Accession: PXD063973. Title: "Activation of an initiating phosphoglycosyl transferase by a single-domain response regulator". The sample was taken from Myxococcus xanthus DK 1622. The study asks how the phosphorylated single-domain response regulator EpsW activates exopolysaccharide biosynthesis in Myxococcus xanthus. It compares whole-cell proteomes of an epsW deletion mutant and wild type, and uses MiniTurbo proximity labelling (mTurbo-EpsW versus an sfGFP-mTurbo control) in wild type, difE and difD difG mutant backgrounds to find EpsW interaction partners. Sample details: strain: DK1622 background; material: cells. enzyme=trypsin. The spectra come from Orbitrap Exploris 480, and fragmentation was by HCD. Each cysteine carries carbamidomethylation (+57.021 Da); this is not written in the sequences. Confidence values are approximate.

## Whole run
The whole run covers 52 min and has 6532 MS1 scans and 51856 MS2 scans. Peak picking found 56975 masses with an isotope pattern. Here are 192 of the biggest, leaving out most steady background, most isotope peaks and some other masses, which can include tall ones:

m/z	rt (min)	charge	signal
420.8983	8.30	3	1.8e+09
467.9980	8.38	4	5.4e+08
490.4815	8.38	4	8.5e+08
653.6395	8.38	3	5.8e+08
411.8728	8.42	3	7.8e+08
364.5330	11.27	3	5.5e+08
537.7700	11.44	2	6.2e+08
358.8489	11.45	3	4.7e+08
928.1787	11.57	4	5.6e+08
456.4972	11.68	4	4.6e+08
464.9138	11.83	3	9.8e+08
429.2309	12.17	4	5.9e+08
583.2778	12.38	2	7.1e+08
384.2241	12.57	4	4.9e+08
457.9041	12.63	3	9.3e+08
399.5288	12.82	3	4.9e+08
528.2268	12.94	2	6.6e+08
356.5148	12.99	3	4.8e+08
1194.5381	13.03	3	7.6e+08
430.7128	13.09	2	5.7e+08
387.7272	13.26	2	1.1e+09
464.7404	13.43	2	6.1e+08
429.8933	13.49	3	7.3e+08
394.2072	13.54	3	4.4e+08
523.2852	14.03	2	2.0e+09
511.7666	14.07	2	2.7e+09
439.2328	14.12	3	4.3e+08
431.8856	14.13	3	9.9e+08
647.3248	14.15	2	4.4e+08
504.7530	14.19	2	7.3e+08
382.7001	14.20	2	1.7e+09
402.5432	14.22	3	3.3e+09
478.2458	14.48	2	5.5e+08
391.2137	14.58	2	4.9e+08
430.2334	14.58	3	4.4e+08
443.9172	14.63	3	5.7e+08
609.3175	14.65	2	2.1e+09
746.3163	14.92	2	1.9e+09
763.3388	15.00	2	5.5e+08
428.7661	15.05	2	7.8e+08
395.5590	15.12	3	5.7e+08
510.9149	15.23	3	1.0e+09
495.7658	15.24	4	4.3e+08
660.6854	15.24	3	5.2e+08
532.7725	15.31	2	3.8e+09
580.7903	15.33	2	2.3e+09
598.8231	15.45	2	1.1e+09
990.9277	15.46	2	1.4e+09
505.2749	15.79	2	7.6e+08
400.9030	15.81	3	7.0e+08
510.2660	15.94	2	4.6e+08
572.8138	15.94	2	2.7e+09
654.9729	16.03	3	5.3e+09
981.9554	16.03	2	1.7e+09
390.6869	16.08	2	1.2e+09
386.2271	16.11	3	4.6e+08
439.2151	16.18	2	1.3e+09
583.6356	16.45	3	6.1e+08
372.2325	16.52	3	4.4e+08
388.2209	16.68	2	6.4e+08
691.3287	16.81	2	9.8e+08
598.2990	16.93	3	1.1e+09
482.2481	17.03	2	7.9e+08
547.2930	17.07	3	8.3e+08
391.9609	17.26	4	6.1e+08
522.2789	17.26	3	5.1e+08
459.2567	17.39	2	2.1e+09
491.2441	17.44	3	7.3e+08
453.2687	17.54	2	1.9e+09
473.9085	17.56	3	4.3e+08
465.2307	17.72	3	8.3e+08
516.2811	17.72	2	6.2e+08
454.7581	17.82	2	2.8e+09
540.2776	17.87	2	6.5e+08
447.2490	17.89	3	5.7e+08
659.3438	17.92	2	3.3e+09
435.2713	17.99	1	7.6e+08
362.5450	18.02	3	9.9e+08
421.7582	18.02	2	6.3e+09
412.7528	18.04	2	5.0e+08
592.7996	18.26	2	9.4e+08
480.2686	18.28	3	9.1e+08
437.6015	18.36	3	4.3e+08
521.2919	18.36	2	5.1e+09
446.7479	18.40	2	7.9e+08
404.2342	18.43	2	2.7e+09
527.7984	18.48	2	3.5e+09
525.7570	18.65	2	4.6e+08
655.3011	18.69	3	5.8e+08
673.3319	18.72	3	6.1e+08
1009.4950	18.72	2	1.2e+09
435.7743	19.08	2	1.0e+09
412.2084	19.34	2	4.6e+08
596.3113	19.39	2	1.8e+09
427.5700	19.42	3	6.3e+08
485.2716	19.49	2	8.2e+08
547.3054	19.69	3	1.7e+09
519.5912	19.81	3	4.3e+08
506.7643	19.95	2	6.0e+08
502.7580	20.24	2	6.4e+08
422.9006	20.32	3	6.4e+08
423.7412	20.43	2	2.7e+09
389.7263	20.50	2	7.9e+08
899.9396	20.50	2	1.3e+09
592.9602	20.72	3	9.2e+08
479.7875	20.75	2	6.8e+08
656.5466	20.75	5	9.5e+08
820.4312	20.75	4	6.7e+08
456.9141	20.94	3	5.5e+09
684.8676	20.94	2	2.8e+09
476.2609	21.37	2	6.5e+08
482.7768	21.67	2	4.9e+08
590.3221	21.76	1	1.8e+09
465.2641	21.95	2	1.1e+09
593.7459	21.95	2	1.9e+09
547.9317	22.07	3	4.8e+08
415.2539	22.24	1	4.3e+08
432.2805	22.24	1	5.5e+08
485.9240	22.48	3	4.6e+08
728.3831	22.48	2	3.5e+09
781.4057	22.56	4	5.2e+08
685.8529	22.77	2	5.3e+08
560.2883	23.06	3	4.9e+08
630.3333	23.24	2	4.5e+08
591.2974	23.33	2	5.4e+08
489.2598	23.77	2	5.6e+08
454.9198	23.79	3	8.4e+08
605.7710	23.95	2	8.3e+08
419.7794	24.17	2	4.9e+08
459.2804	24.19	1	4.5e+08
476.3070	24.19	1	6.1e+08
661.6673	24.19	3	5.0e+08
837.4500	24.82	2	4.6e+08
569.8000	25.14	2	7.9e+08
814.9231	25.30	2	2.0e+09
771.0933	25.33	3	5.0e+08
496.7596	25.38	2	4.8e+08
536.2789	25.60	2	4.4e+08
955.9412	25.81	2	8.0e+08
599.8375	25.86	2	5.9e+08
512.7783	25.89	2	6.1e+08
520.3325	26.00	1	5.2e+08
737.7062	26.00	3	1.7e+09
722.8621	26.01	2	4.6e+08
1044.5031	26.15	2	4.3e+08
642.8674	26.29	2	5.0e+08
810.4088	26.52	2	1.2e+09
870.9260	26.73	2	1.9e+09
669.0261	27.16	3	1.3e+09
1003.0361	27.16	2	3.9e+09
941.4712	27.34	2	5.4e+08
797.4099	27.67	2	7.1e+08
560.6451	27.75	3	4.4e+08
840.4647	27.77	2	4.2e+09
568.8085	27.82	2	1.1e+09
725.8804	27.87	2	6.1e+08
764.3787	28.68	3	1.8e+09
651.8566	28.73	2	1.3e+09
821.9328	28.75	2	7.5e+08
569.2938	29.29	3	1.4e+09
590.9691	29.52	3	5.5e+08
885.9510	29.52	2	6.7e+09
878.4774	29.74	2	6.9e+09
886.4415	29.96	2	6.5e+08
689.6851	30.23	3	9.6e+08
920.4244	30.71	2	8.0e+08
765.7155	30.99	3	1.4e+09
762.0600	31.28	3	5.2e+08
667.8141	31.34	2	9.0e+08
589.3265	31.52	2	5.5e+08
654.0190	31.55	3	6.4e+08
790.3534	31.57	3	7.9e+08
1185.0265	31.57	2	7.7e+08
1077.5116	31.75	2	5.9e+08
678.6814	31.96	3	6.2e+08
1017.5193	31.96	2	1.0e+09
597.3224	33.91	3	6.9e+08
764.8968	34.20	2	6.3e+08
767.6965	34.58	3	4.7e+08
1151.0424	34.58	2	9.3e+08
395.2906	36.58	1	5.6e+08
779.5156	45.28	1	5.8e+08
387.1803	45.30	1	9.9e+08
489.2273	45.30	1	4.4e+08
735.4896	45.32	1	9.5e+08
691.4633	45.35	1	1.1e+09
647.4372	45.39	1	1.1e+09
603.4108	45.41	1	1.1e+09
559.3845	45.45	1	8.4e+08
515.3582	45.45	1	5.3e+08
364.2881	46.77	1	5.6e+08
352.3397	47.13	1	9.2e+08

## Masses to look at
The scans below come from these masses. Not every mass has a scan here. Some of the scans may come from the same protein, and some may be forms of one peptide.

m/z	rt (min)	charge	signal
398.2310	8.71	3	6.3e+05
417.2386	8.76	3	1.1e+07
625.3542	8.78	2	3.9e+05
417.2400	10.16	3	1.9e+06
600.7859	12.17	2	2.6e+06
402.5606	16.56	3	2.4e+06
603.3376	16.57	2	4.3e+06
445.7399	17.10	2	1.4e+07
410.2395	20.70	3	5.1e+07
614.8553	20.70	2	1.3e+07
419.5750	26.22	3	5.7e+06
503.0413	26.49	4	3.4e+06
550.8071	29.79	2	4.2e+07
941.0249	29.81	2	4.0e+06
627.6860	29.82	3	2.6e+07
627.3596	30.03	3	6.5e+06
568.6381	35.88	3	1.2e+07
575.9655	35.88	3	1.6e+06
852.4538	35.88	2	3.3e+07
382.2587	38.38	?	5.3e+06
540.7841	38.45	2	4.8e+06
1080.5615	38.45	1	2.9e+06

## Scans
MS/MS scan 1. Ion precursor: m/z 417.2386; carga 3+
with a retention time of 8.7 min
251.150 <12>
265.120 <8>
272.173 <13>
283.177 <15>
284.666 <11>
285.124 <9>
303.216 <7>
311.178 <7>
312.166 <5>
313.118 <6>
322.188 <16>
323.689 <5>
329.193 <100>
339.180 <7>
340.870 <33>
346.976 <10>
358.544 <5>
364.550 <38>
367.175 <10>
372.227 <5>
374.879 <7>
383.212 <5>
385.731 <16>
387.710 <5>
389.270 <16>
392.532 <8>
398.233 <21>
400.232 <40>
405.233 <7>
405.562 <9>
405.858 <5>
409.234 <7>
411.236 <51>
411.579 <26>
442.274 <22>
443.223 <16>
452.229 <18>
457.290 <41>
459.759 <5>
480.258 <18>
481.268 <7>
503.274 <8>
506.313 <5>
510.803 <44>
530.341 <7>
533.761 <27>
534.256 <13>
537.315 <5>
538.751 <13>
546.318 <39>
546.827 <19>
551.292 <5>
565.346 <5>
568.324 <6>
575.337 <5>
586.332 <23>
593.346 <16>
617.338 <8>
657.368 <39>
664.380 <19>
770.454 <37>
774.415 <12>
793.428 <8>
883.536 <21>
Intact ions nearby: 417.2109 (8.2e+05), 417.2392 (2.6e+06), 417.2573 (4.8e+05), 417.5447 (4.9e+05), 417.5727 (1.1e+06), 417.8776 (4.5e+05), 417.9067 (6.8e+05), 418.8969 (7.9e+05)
Assignments:
- 272.173: y2 +PR
- 329.193: y3 +G
- 457.290: y4 +K
- 586.332: y5 +E
- 657.368: y6 +A
- 770.454: y7 +L
- 385.731: y7 2+
- 883.536: y8 +I
- 442.274: y8 2+
- 510.803: y9 2+ +H
- 340.870: y9 3+
- 546.318: y10 2+ +A
- 364.550: y10 3+
- 398.233: y11 3+ +T
- 367.175: b4
- 480.258: b5 +I
- 593.346: b6 +L
- 664.380: b7 +A
- 793.428: b8 +E
- 312.166: y3-NH3
- 568.324: y5-H2O
- 284.666: y5-H2O 2+
- 537.315: y10-H2O 2+
- 575.337: b6-H2O
- 323.689: b7-H2O 2+
- 339.180: a4
- 565.346: a6
- 411.236: parent-H2O 3+
- 251.150: internal HI
- 283.177: internal KGP
- 322.188: internal AHI
Top hit: GTAHILAEKGPR (0.99)
Source protein: Pyruvate carboxylase (pyc, Q1D5L2)

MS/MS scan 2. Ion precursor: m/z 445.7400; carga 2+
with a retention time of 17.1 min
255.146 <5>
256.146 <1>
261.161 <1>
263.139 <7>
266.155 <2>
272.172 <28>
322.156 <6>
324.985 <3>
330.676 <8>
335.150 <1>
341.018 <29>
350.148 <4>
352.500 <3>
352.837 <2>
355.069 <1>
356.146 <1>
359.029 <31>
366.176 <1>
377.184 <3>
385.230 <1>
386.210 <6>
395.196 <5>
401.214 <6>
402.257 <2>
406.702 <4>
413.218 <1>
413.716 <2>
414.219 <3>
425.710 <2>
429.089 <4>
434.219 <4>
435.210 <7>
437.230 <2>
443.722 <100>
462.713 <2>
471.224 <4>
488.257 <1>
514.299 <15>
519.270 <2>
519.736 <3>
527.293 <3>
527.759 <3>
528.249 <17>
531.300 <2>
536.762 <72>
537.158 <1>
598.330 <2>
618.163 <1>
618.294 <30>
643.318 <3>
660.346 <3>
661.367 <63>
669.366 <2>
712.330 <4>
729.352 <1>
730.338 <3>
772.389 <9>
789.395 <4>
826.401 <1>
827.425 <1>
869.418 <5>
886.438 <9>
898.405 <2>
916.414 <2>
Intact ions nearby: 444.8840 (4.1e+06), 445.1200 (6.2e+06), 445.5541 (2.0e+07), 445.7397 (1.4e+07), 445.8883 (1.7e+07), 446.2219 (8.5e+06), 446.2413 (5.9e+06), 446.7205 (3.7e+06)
Assignments:
- 272.172: y2 +PR
- 401.214: y3 +E
- 514.299: y4 +L
- 661.367: y5 +F
- 377.184: b3 +TQF
- 255.146: y2-NH3
- 386.210: y6-H2O 2+
- 437.230: parent-NH3 2+
Top hit: TQFLEPR (0.90)
Source protein: Pyruvate carboxylase (pyc, Q1D5L2)

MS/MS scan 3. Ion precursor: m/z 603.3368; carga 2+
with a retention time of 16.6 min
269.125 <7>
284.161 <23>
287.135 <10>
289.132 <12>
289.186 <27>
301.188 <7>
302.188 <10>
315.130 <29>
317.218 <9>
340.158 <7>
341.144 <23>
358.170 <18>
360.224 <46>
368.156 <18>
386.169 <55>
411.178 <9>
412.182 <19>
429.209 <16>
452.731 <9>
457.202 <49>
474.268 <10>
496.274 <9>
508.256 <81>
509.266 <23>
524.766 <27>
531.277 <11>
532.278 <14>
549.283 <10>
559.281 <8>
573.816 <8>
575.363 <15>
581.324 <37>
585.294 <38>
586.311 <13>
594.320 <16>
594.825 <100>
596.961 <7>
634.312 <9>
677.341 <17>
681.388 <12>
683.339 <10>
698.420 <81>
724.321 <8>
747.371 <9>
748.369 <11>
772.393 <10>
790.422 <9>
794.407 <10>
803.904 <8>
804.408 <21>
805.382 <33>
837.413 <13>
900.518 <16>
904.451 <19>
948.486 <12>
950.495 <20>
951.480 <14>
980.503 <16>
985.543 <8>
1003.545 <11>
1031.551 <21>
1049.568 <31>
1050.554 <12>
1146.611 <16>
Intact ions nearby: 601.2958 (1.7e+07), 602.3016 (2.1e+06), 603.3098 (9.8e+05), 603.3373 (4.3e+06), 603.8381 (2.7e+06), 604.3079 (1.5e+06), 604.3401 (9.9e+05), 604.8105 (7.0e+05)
Assignments:
- 508.256: y4
- 724.321: y6 +TD
- 837.413: y7 +L
- 950.495: y8 +L
- 1049.568: y9 +V
- 698.420: b6
- 900.518: b8 +TT
- 1031.551: b9 +M
- 289.132: y2-NH3
- 681.388: b6-NH3
- 594.825: parent-NH3 2+
Top hit: RVLLTDTTMR (0.99)
Source protein: Pyruvate carboxylase (pyc, Q1D5L2)
Looks chimeric with: SATGTLQQVM[+15.9949]R/2 at m/z 604.31, with b6 531.277, y4 549.283, y5 677.341, y6 790.422

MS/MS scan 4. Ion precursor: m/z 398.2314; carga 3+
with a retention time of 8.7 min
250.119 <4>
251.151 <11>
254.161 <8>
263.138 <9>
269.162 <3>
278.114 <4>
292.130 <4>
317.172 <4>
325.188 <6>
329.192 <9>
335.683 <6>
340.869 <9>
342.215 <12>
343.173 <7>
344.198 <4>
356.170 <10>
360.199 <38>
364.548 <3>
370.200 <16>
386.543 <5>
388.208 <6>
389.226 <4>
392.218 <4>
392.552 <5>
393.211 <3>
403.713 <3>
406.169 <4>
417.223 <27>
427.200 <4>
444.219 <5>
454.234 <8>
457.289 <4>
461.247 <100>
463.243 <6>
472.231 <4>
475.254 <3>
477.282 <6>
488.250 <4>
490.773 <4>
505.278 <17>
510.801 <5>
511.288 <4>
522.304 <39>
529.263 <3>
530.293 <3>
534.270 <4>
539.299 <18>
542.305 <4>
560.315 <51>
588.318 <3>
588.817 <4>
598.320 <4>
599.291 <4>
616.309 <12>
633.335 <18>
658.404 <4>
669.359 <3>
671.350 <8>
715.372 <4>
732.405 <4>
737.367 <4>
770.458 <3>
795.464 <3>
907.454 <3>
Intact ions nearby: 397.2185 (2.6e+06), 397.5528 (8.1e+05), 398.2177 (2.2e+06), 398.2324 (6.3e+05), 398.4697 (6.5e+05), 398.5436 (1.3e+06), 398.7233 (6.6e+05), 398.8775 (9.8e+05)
Assignments:
- 329.192: y3 +GPR
- 457.289: y4 +K
- 770.458: y7 +LAE
- 510.801: y9 2+ +HI
- 340.869: y9 3+
- 364.548: y10 3+ +A
- 254.161: y2-H2O
- 392.552: parent-NH3 3+
Top hit: TAHILAEKGPR (0.35)
Source protein: Pyruvate carboxylase (pyc, Q1D5L2), if the peptide is right

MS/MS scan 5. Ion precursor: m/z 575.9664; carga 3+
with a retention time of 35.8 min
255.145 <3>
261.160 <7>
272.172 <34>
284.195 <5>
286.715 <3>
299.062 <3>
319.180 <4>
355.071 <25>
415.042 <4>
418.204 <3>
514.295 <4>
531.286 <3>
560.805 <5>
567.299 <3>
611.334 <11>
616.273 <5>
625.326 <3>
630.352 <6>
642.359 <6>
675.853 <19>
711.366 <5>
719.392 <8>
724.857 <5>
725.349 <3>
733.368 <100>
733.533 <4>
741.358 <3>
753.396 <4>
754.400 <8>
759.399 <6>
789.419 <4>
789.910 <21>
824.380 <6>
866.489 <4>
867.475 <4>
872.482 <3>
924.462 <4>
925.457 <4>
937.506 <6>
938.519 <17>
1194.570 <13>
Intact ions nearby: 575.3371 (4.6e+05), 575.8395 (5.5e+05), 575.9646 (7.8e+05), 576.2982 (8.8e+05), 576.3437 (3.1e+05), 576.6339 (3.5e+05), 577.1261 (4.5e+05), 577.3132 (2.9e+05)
Assignments: no assignments
Top hit: no peptide assigned

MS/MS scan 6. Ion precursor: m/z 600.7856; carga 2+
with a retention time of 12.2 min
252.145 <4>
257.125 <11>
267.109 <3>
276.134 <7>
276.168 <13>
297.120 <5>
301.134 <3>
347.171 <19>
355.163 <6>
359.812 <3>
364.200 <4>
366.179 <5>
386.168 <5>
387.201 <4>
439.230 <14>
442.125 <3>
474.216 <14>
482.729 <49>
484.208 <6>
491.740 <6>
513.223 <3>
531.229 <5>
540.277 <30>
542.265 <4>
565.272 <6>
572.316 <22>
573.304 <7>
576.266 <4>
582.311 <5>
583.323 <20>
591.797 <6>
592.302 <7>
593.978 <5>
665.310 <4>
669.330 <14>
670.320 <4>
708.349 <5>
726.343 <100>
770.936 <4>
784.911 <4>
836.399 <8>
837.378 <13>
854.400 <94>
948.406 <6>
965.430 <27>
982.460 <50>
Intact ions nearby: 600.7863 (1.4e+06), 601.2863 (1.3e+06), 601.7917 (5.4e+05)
Assignments:
- 276.168: y2 +TR
- 439.230: y3 +Y
- 540.277: y4 +T
- 669.330: y5 +E
- 726.343: y6 +G
- 854.400: y7 +Q
- 982.460: y8 +Q
- 491.740: y8 2+
- 565.272: y9 2+ +F
- 347.171: b3 +AFQ
- 355.163: y6-NH3 2+
- 836.399: y7-H2O
- 837.378: y7-NH3
- 965.430: y8-NH3
- 482.729: y8-H2O 2+
- 257.125: internal QQ
- 276.134: internal FQ
Top hit: AFQQGETYTR (0.99)
Source protein: Pyruvate carboxylase (pyc, Q1D5L2)

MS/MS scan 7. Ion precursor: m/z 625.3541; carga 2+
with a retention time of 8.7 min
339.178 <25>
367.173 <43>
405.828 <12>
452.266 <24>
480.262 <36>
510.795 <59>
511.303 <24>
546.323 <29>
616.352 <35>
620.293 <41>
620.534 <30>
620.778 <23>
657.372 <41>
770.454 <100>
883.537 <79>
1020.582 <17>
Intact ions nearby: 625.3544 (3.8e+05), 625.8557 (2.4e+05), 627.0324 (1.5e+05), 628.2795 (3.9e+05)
Same neutral mass as scan 1, in a different charge state and at about the same time. Recurring here: scan 1's b4, b5, y6, y7, y8, y9 2+ and y10 2+.
Assignments:
- 657.372: y6
- 770.454: y7 +L
- 883.537: y8 +I
- 1020.582: y9 +H
- 510.795: y9 2+
- 546.323: y10 2+ +A
- 367.173: b4
- 480.262: b5 +I
- 339.178: a4
- 452.266: a5
- 616.352: parent-H2O 2+
Top hit: GTAHILAEKGPR (0.90)
Source protein: Pyruvate carboxylase (pyc, Q1D5L2)

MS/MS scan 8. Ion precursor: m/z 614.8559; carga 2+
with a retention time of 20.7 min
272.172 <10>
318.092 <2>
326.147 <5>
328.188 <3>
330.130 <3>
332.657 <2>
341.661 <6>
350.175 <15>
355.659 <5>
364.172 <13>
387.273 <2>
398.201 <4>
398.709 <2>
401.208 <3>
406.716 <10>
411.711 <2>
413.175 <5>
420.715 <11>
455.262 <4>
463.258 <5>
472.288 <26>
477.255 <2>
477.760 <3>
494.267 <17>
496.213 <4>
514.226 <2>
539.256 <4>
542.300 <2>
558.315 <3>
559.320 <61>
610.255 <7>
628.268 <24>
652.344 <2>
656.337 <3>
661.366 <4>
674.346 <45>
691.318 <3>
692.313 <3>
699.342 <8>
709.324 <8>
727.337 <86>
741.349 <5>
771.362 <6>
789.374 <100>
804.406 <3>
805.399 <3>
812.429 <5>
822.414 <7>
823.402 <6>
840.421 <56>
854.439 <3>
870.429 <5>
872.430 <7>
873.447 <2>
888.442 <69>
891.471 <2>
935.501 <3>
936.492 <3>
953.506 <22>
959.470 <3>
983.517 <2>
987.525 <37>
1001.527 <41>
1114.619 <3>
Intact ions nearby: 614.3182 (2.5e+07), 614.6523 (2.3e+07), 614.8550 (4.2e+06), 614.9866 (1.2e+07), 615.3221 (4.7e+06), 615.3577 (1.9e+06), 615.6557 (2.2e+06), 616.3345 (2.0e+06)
Assignments:
- 272.172: y2 +PR
- 661.366: y5 +FLE
- 987.525: y8 +PTQ
- 494.267: y8 2+
- 558.315: y9 2+ +K
- 873.447: y7-NH3
Top hit: LKPTQFLEPR (0.90)
Source protein: Pyruvate carboxylase (pyc, Q1D5L2)
Looks chimeric with: STHSTNVLLVDDSPTVR/3 at m/z 614.32, with b3 326.147, b4 413.175, y4 472.288, b5 514.226, y5 559.320, b6 628.268, y6 674.346, b7 727.337, y7 789.374, b8 840.421, y8 888.442, b9 953.506, y9 1001.527

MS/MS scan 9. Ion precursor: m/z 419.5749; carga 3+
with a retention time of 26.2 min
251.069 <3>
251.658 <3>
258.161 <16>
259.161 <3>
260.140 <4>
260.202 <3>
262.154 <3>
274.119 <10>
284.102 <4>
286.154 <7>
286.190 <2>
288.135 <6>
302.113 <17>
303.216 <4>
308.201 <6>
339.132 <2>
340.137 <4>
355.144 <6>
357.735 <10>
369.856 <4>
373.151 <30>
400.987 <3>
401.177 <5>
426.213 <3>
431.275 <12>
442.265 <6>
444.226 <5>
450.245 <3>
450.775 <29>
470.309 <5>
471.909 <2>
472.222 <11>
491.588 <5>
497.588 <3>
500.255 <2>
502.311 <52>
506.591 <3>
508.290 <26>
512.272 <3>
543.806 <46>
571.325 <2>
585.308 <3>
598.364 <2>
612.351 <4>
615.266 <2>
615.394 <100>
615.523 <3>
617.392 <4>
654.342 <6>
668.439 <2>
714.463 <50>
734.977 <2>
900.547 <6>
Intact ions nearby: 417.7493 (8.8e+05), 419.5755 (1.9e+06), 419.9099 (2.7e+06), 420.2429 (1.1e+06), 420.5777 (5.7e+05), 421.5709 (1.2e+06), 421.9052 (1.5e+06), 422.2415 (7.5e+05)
Assignments:
- 303.216: y2 +KR
- 431.275: y3 +Q
- 502.311: y4 +A
- 251.658: y4 2+
- 615.394: y5 +L
- 308.201: y5 2+
- 714.463: y6 +V
- 357.735: y6 2+
- 900.547: y7 +W
- 450.775: y7 2+
- 508.290: y8 2+ +D
- 543.806: y9 2+ +A
- 286.190: y2-NH3
- 598.364: y5-NH3
- 442.265: y7-NH3 2+
- 258.161: internal WV-CO
- 274.119: internal DW-CO
- 286.154: internal WV
- 302.113: internal DW
- 373.151: internal ADW
- 472.222: internal ADWV
Top hit: GLADWVLAQKR (0.99)
Source protein: Pyruvate carboxylase (pyc, Q1D5L2)

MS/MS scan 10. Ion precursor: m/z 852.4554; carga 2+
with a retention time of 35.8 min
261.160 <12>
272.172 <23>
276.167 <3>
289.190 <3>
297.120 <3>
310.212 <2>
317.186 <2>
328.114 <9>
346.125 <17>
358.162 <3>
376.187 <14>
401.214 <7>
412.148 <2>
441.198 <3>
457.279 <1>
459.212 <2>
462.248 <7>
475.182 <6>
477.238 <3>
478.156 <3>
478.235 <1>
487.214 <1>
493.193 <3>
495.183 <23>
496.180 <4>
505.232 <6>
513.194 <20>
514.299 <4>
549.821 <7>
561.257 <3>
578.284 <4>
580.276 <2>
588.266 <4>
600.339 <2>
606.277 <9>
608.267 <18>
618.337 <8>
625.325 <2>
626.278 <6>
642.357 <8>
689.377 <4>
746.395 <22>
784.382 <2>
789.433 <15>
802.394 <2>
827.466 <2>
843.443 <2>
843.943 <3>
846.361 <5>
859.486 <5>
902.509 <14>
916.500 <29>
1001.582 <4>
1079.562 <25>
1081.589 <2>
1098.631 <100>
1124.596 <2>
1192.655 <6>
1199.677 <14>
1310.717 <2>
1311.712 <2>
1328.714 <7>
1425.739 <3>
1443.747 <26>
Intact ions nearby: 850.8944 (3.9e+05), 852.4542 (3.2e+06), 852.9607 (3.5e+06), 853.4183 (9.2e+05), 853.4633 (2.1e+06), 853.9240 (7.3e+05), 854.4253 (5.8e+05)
Assignments:
- 272.172: y2 +PR
- 401.214: y3 +E
- 514.299: y4 +L
- 642.357: y5 +Q
- 789.433: y6 +F
- 902.509: y7 +L
- 1001.582: y8 +V
- 1098.631: y9 +P
- 549.821: y9 2+
- 1199.677: y10 +T
- 600.339: y10 2+
- 1328.714: y11 +E
- 1443.747: y12 +D
- 261.160: b2 +FI
- 376.187: b3 +D
- 505.232: b4 +E
- 606.277: b5 +T
- 802.394: b7 +PV
- 625.325: y5-NH3
- 1310.717: y11-H2O
- 1425.739: y12-H2O
- 487.214: b4-H2O
- 588.266: b5-H2O
- 784.382: b7-H2O
- 477.238: a4
- 578.284: a5
- 843.443: parent-H2O 2+
- 843.943: parent-NH3 2+
- 310.212: internal PVL
- 328.114: internal DET-H2O
- 346.125: internal DET
- 358.162: internal IDE
- 457.279: internal PVLF
- 459.212: internal IDET
- 1311.712: y11-H2O M+1
Top hit: FIDETPVLFQLEPR (0.99)
Source protein: Pyruvate carboxylase (pyc, Q1D5L2)

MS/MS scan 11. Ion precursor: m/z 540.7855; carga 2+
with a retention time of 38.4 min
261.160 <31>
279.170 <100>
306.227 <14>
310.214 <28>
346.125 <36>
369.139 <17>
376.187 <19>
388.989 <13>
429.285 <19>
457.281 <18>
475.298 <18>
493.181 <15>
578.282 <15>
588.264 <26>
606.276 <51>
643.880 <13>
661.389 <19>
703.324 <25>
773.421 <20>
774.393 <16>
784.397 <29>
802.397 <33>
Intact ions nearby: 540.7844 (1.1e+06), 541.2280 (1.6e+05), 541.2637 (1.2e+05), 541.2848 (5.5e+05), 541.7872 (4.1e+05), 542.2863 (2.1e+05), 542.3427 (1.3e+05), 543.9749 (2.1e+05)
Against scan 10, the neutral mass is about 623.34 Da lighter. The peaks in common include that scan's b2, b3, b5 and b7. Shifted by that mass: scan 10's y7 to 279.170 (y2 here).
Assignments:
- 279.170: y2 +LF
- 261.160: b2 +FI
- 376.187: b3 +D
- 606.276: b5 +ET
- 703.324: b6 +P
- 802.397: b7 +V
- 457.281: y4-H2O
- 588.264: b5-H2O
- 578.282: a5
- 310.214: internal PVL
- 346.125: internal DET
Top hit: FIDETPVLF (0.99)
Source protein: Pyruvate carboxylase (pyc, Q1D5L2)

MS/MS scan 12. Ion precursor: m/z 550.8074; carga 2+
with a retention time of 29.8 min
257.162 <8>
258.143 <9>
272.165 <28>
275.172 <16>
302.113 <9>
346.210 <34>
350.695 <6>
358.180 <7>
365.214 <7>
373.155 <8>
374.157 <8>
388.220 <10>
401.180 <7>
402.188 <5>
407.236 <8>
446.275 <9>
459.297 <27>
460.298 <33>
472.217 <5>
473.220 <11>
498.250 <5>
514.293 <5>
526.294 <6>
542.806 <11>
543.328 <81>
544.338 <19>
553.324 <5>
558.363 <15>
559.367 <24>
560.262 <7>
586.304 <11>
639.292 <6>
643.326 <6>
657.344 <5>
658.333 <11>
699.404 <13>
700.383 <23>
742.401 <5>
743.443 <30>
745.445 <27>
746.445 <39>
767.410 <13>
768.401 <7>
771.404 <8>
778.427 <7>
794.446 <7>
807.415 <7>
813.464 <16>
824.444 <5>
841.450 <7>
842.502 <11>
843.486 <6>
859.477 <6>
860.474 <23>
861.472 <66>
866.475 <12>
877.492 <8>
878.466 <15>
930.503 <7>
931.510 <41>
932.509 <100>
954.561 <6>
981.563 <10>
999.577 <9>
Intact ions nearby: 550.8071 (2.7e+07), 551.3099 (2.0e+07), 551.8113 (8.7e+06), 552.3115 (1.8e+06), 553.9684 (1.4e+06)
Compared with scan 9, this peptide measures about 156.10 Da lighter. Shifted by that mass: that scan's y3 to 275.172 (y2 here), y4 to 346.210 (y3 here), y5 to 459.297 (y4 here), y6 to 558.363 (y5 here).
Assignments:
- 275.172: y2 +QK
- 346.210: y3 +A
- 459.297: y4 +L
- 558.363: y5 +V
- 859.477: y7 +DW
- 930.503: y8 +A
- 257.162: y2-H2O
- 258.143: y2-NH3
- 841.450: y7-H2O
Top hit: GLADWVLAQK (0.90)
Source protein: Pyruvate carboxylase (pyc, Q1D5L2)

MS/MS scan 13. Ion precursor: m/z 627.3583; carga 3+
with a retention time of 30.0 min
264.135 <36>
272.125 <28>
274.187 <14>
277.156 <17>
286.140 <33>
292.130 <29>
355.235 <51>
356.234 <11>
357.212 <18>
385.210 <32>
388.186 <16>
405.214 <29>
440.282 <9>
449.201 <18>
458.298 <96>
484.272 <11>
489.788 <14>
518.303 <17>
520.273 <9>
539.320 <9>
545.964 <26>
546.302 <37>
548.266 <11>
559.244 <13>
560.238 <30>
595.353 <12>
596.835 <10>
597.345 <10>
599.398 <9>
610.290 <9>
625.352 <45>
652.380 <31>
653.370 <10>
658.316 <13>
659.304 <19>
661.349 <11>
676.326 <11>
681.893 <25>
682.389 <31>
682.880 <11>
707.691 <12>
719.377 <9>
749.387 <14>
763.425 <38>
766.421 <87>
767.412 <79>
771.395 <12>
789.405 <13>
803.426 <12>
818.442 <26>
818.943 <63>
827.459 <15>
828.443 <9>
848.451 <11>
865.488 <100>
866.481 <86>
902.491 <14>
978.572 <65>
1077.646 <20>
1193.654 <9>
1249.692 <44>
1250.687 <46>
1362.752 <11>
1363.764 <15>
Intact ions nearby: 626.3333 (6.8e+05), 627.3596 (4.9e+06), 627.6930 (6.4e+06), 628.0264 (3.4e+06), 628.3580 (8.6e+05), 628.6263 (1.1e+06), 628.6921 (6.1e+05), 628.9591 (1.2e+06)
Assignments:
- 458.298: y4
- 595.353: y5 +H
- 652.380: y6 +G
- 766.421: y7 +N
- 865.488: y8 +V
- 978.572: y9 +I
- 489.788: y9 2+
- 1077.646: y10 +V
- 539.320: y10 2+
- 596.835: y11 2+ +D
- 1249.692: y12 +G
- 625.352: y12 2+
- 1362.752: y13 +L
- 681.893: y13 2+
- 763.425: y14 2+ +Y
- 827.459: y15 2+ +Q
- 355.235: b3 +LLQ
- 518.303: b4 +Y
- 803.426: b7 +LGD
- 902.491: b8 +V
- 440.282: y4-H2O
- 749.387: y7-NH3
- 848.451: y8-NH3
- 818.442: y15-H2O 2+
- 818.943: y15-NH3 2+
- 264.135: internal QY-CO
- 272.125: internal GDV
- 277.156: internal YL
- 286.140: internal LGD
- 292.130: internal QY
- 385.210: internal LGDV
- 405.214: internal LQY
- 449.201: internal YLGD
- 682.389: y13 2+ M+1
- 1250.687: y12 M+1
- 1363.764: y13 M+1
Top hit: LLQYLGDVIVNGHPTIK (0.99)
Source protein: Pyruvate carboxylase (pyc, Q1D5L2)

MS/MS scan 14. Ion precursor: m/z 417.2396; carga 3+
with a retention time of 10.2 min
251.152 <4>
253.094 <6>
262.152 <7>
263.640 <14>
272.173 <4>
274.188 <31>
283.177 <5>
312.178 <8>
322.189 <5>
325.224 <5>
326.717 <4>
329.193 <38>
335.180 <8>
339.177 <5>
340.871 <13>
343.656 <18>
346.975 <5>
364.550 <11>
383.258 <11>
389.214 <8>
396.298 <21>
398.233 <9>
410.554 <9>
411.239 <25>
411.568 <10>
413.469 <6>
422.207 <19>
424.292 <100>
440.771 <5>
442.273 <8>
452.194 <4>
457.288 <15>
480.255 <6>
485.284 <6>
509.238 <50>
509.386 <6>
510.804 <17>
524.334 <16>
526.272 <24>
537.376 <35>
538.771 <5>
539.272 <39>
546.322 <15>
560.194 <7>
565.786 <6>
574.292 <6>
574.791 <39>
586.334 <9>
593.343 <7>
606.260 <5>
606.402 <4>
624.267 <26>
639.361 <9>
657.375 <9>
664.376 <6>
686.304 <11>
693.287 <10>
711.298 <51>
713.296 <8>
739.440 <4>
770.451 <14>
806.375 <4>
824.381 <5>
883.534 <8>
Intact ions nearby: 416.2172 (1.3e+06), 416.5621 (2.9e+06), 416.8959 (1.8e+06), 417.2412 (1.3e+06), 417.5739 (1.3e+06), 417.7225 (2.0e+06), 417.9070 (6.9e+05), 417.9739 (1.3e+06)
Same precursor as scan 1, but 2 min later. The peaks in common include scan 1's y7, y8, y8 2+, y9 2+, y9 3+, y10 2+, y10 3+ and y11 3+.
Assignments:
- 272.173: y2 +PR
- 329.193: y3 +G
- 457.288: y4 +K
- 586.334: y5 +E
- 657.375: y6 +A
- 770.451: y7 +L
- 883.534: y8 +I
- 442.273: y8 2+
- 510.804: y9 2+ +H
- 340.871: y9 3+
- 546.322: y10 2+ +A
- 364.550: y10 3+
- 398.233: y11 3+ +T
- 480.255: b5
- 593.343: b6 +L
- 664.376: b7 +A
- 639.361: y6-H2O
- 411.239: parent-H2O 3+
- 411.568: parent-NH3 3+
- 283.177: internal KGP
- 322.189: internal AHI
Top hit: GTAHILAEKGPR (0.99)
Source protein: Pyruvate carboxylase (pyc, Q1D5L2)

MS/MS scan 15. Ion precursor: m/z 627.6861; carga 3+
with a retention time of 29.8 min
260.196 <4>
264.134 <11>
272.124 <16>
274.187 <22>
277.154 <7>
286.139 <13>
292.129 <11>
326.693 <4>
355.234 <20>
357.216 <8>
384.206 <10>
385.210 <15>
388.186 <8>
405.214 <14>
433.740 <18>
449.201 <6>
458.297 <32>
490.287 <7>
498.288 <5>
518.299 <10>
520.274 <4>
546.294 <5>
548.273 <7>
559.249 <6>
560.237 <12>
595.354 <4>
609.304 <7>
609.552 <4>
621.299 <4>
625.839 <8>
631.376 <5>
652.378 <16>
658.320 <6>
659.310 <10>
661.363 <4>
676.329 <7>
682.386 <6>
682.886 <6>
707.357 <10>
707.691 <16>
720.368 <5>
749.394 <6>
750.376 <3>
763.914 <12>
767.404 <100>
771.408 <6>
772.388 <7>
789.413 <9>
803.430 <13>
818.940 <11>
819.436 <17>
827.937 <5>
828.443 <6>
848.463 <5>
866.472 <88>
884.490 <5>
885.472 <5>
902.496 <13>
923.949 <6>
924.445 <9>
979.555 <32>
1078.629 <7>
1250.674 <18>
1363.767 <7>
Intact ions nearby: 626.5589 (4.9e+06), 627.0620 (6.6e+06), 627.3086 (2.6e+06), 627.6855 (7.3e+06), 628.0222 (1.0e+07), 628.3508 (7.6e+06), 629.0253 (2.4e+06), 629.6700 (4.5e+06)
Compared with scan 13, the neutral mass is about 0.98 Da heavier. The peaks in common include that scan's b3, b4, b7, b8, y4, y5 and y6. Moved by the same mass, divided by the ion's charge: that scan's y7 to 767.404, y8 to 866.472, y9 to 979.555, y9 2+ to 490.287, y10 to 1078.629.
Assignments:
- 260.196: y2 +IK
- 458.297: y4 +PT
- 595.354: y5 +H
- 652.378: y6 +G
- 326.693: y6 2+
- 767.404: y7 +N[+0.9840]
- 384.206: y7 2+
- 866.472: y8 +V
- 433.740: y8 2+
- 979.555: y9 +I
- 490.287: y9 2+
- 1078.629: y10 +V
- 1250.674: y12 +GD
- 625.839: y12 2+
- 1363.767: y13 +L
- 682.386: y13 2+
- 763.914: y14 2+ +Y
- 827.937: y15 2+ +Q
- 884.490: y16 2+ +L
- 355.234: b3 +LLQ
- 518.299: b4 +Y
- 631.376: b5 +L
- 803.430: b7 +GD
- 902.496: b8 +V
- 749.394: y7-H2O
- 750.376: y7-NH3
- 848.463: y8-H2O
- 818.940: y15-H2O 2+
- 819.436: y15-NH3 2+
- 885.472: b8-NH3
- 264.134: internal QY-CO
- 272.124: internal GDV
- 277.154: internal YL
- 286.139: internal LGD
- 292.129: internal QY
- 385.210: internal LGDV
- 405.214: internal LQY
- 449.201: internal YLGD
- 682.886: y13 2+ M+1
- 828.443: y15 2+ M+1
Top hit: LLQYLGDVIVN[+0.9840]GHPTIK (0.99)
Source protein: Pyruvate carboxylase (pyc, Q1D5L2)

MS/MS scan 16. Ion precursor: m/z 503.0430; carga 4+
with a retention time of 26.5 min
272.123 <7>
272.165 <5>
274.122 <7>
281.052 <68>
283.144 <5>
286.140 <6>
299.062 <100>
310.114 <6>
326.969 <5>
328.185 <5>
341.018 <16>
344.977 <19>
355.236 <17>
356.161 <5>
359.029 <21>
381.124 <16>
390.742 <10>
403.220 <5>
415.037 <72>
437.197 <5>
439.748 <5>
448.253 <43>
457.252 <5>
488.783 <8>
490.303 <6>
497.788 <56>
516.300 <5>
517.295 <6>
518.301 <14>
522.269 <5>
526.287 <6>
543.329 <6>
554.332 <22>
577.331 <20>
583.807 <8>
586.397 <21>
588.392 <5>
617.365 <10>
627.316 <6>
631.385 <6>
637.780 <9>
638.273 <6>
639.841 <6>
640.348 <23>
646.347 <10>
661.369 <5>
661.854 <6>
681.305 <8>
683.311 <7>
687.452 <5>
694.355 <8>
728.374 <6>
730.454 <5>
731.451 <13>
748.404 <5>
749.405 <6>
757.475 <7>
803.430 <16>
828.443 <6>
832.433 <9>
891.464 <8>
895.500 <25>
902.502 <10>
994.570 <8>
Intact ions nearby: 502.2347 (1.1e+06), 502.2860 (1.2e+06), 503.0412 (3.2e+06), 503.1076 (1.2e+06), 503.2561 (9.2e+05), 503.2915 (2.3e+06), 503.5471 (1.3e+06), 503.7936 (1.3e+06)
Relative to scan 15, the neutral mass is about 128.11 Da heavier. The peaks in common include scan 15's b3, b4, b5, b7 and b8. Moved by the same mass, divided by the ion's charge: that scan's y4 to 586.397 (y5 here), y6 2+ to 390.742 (y7 2+ here), y7 to 895.500 (y8 here), y7 2+ to 448.253 (y8 2+ here), y8 to 994.570 (y9 here).
Assignments:
- 586.397: y5
- 390.742: y7 2+ +GH
- 895.500: y8 +N[+0.9840]
- 448.253: y8 2+
- 994.570: y9 +V
- 497.788: y9 2+
- 554.332: y10 2+ +I
- 661.369: y12 2+ +DV
- 355.236: b3 +LLQ
- 518.301: b4 +Y
- 631.385: b5 +L
- 803.430: b7 +GD
- 902.502: b8 +V
- 439.748: y8-NH3 2+
- 488.783: y9-H2O 2+
- 490.303: a4
- 272.123: internal GDV
- 286.140: internal LGD
- 310.114: internal N[+0.9840]GH
- 328.185: internal DVI
Top hit: LLQYLGDVIVN[+0.9840]GHPTIKK (0.98)
Source protein: Pyruvate carboxylase (pyc, Q1D5L2)

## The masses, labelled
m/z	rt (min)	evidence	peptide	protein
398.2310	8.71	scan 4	TAHILAEKGPR (only a guess)	pyc, if the peptide is right
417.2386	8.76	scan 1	GTAHILAEKGPR	pyc
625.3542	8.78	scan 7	GTAHILAEKGPR	pyc
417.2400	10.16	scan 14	GTAHILAEKGPR	pyc
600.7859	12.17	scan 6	AFQQGETYTR	pyc
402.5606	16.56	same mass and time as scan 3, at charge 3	RVLLTDTTMR	pyc
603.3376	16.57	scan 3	RVLLTDTTMR	pyc
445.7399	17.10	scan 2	TQFLEPR	pyc
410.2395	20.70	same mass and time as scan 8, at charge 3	LKPTQFLEPR	pyc
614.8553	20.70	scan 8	LKPTQFLEPR	pyc
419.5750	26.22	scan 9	GLADWVLAQKR	pyc
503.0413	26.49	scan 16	LLQYLGDVIVN[+0.9840]GHPTIKK	pyc
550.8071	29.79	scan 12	GLADWVLAQK	pyc
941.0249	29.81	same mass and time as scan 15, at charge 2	LLQYLGDVIVN[+0.9840]GHPTIK	pyc
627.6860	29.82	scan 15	LLQYLGDVIVN[+0.9840]GHPTIK	pyc
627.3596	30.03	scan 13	LLQYLGDVIVNGHPTIK	pyc
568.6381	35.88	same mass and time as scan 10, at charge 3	FIDETPVLFQLEPR	pyc
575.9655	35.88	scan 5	unknown	-
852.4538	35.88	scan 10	FIDETPVLFQLEPR	pyc
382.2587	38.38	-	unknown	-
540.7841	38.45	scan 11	FIDETPVLF	pyc
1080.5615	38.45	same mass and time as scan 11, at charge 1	FIDETPVLF	pyc

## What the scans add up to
- Scans 1, 2, 3, 6, 7, 8, 9, 10, 11, 12, 13, 14, 15 and 16: 11 peptides of Pyruvate carboxylase (pyc, Q1D5L2). These scans cover residues 444-467, 474-491, 495-504 and 516-547 of its 1164 residues. Scan 4 may belong here too.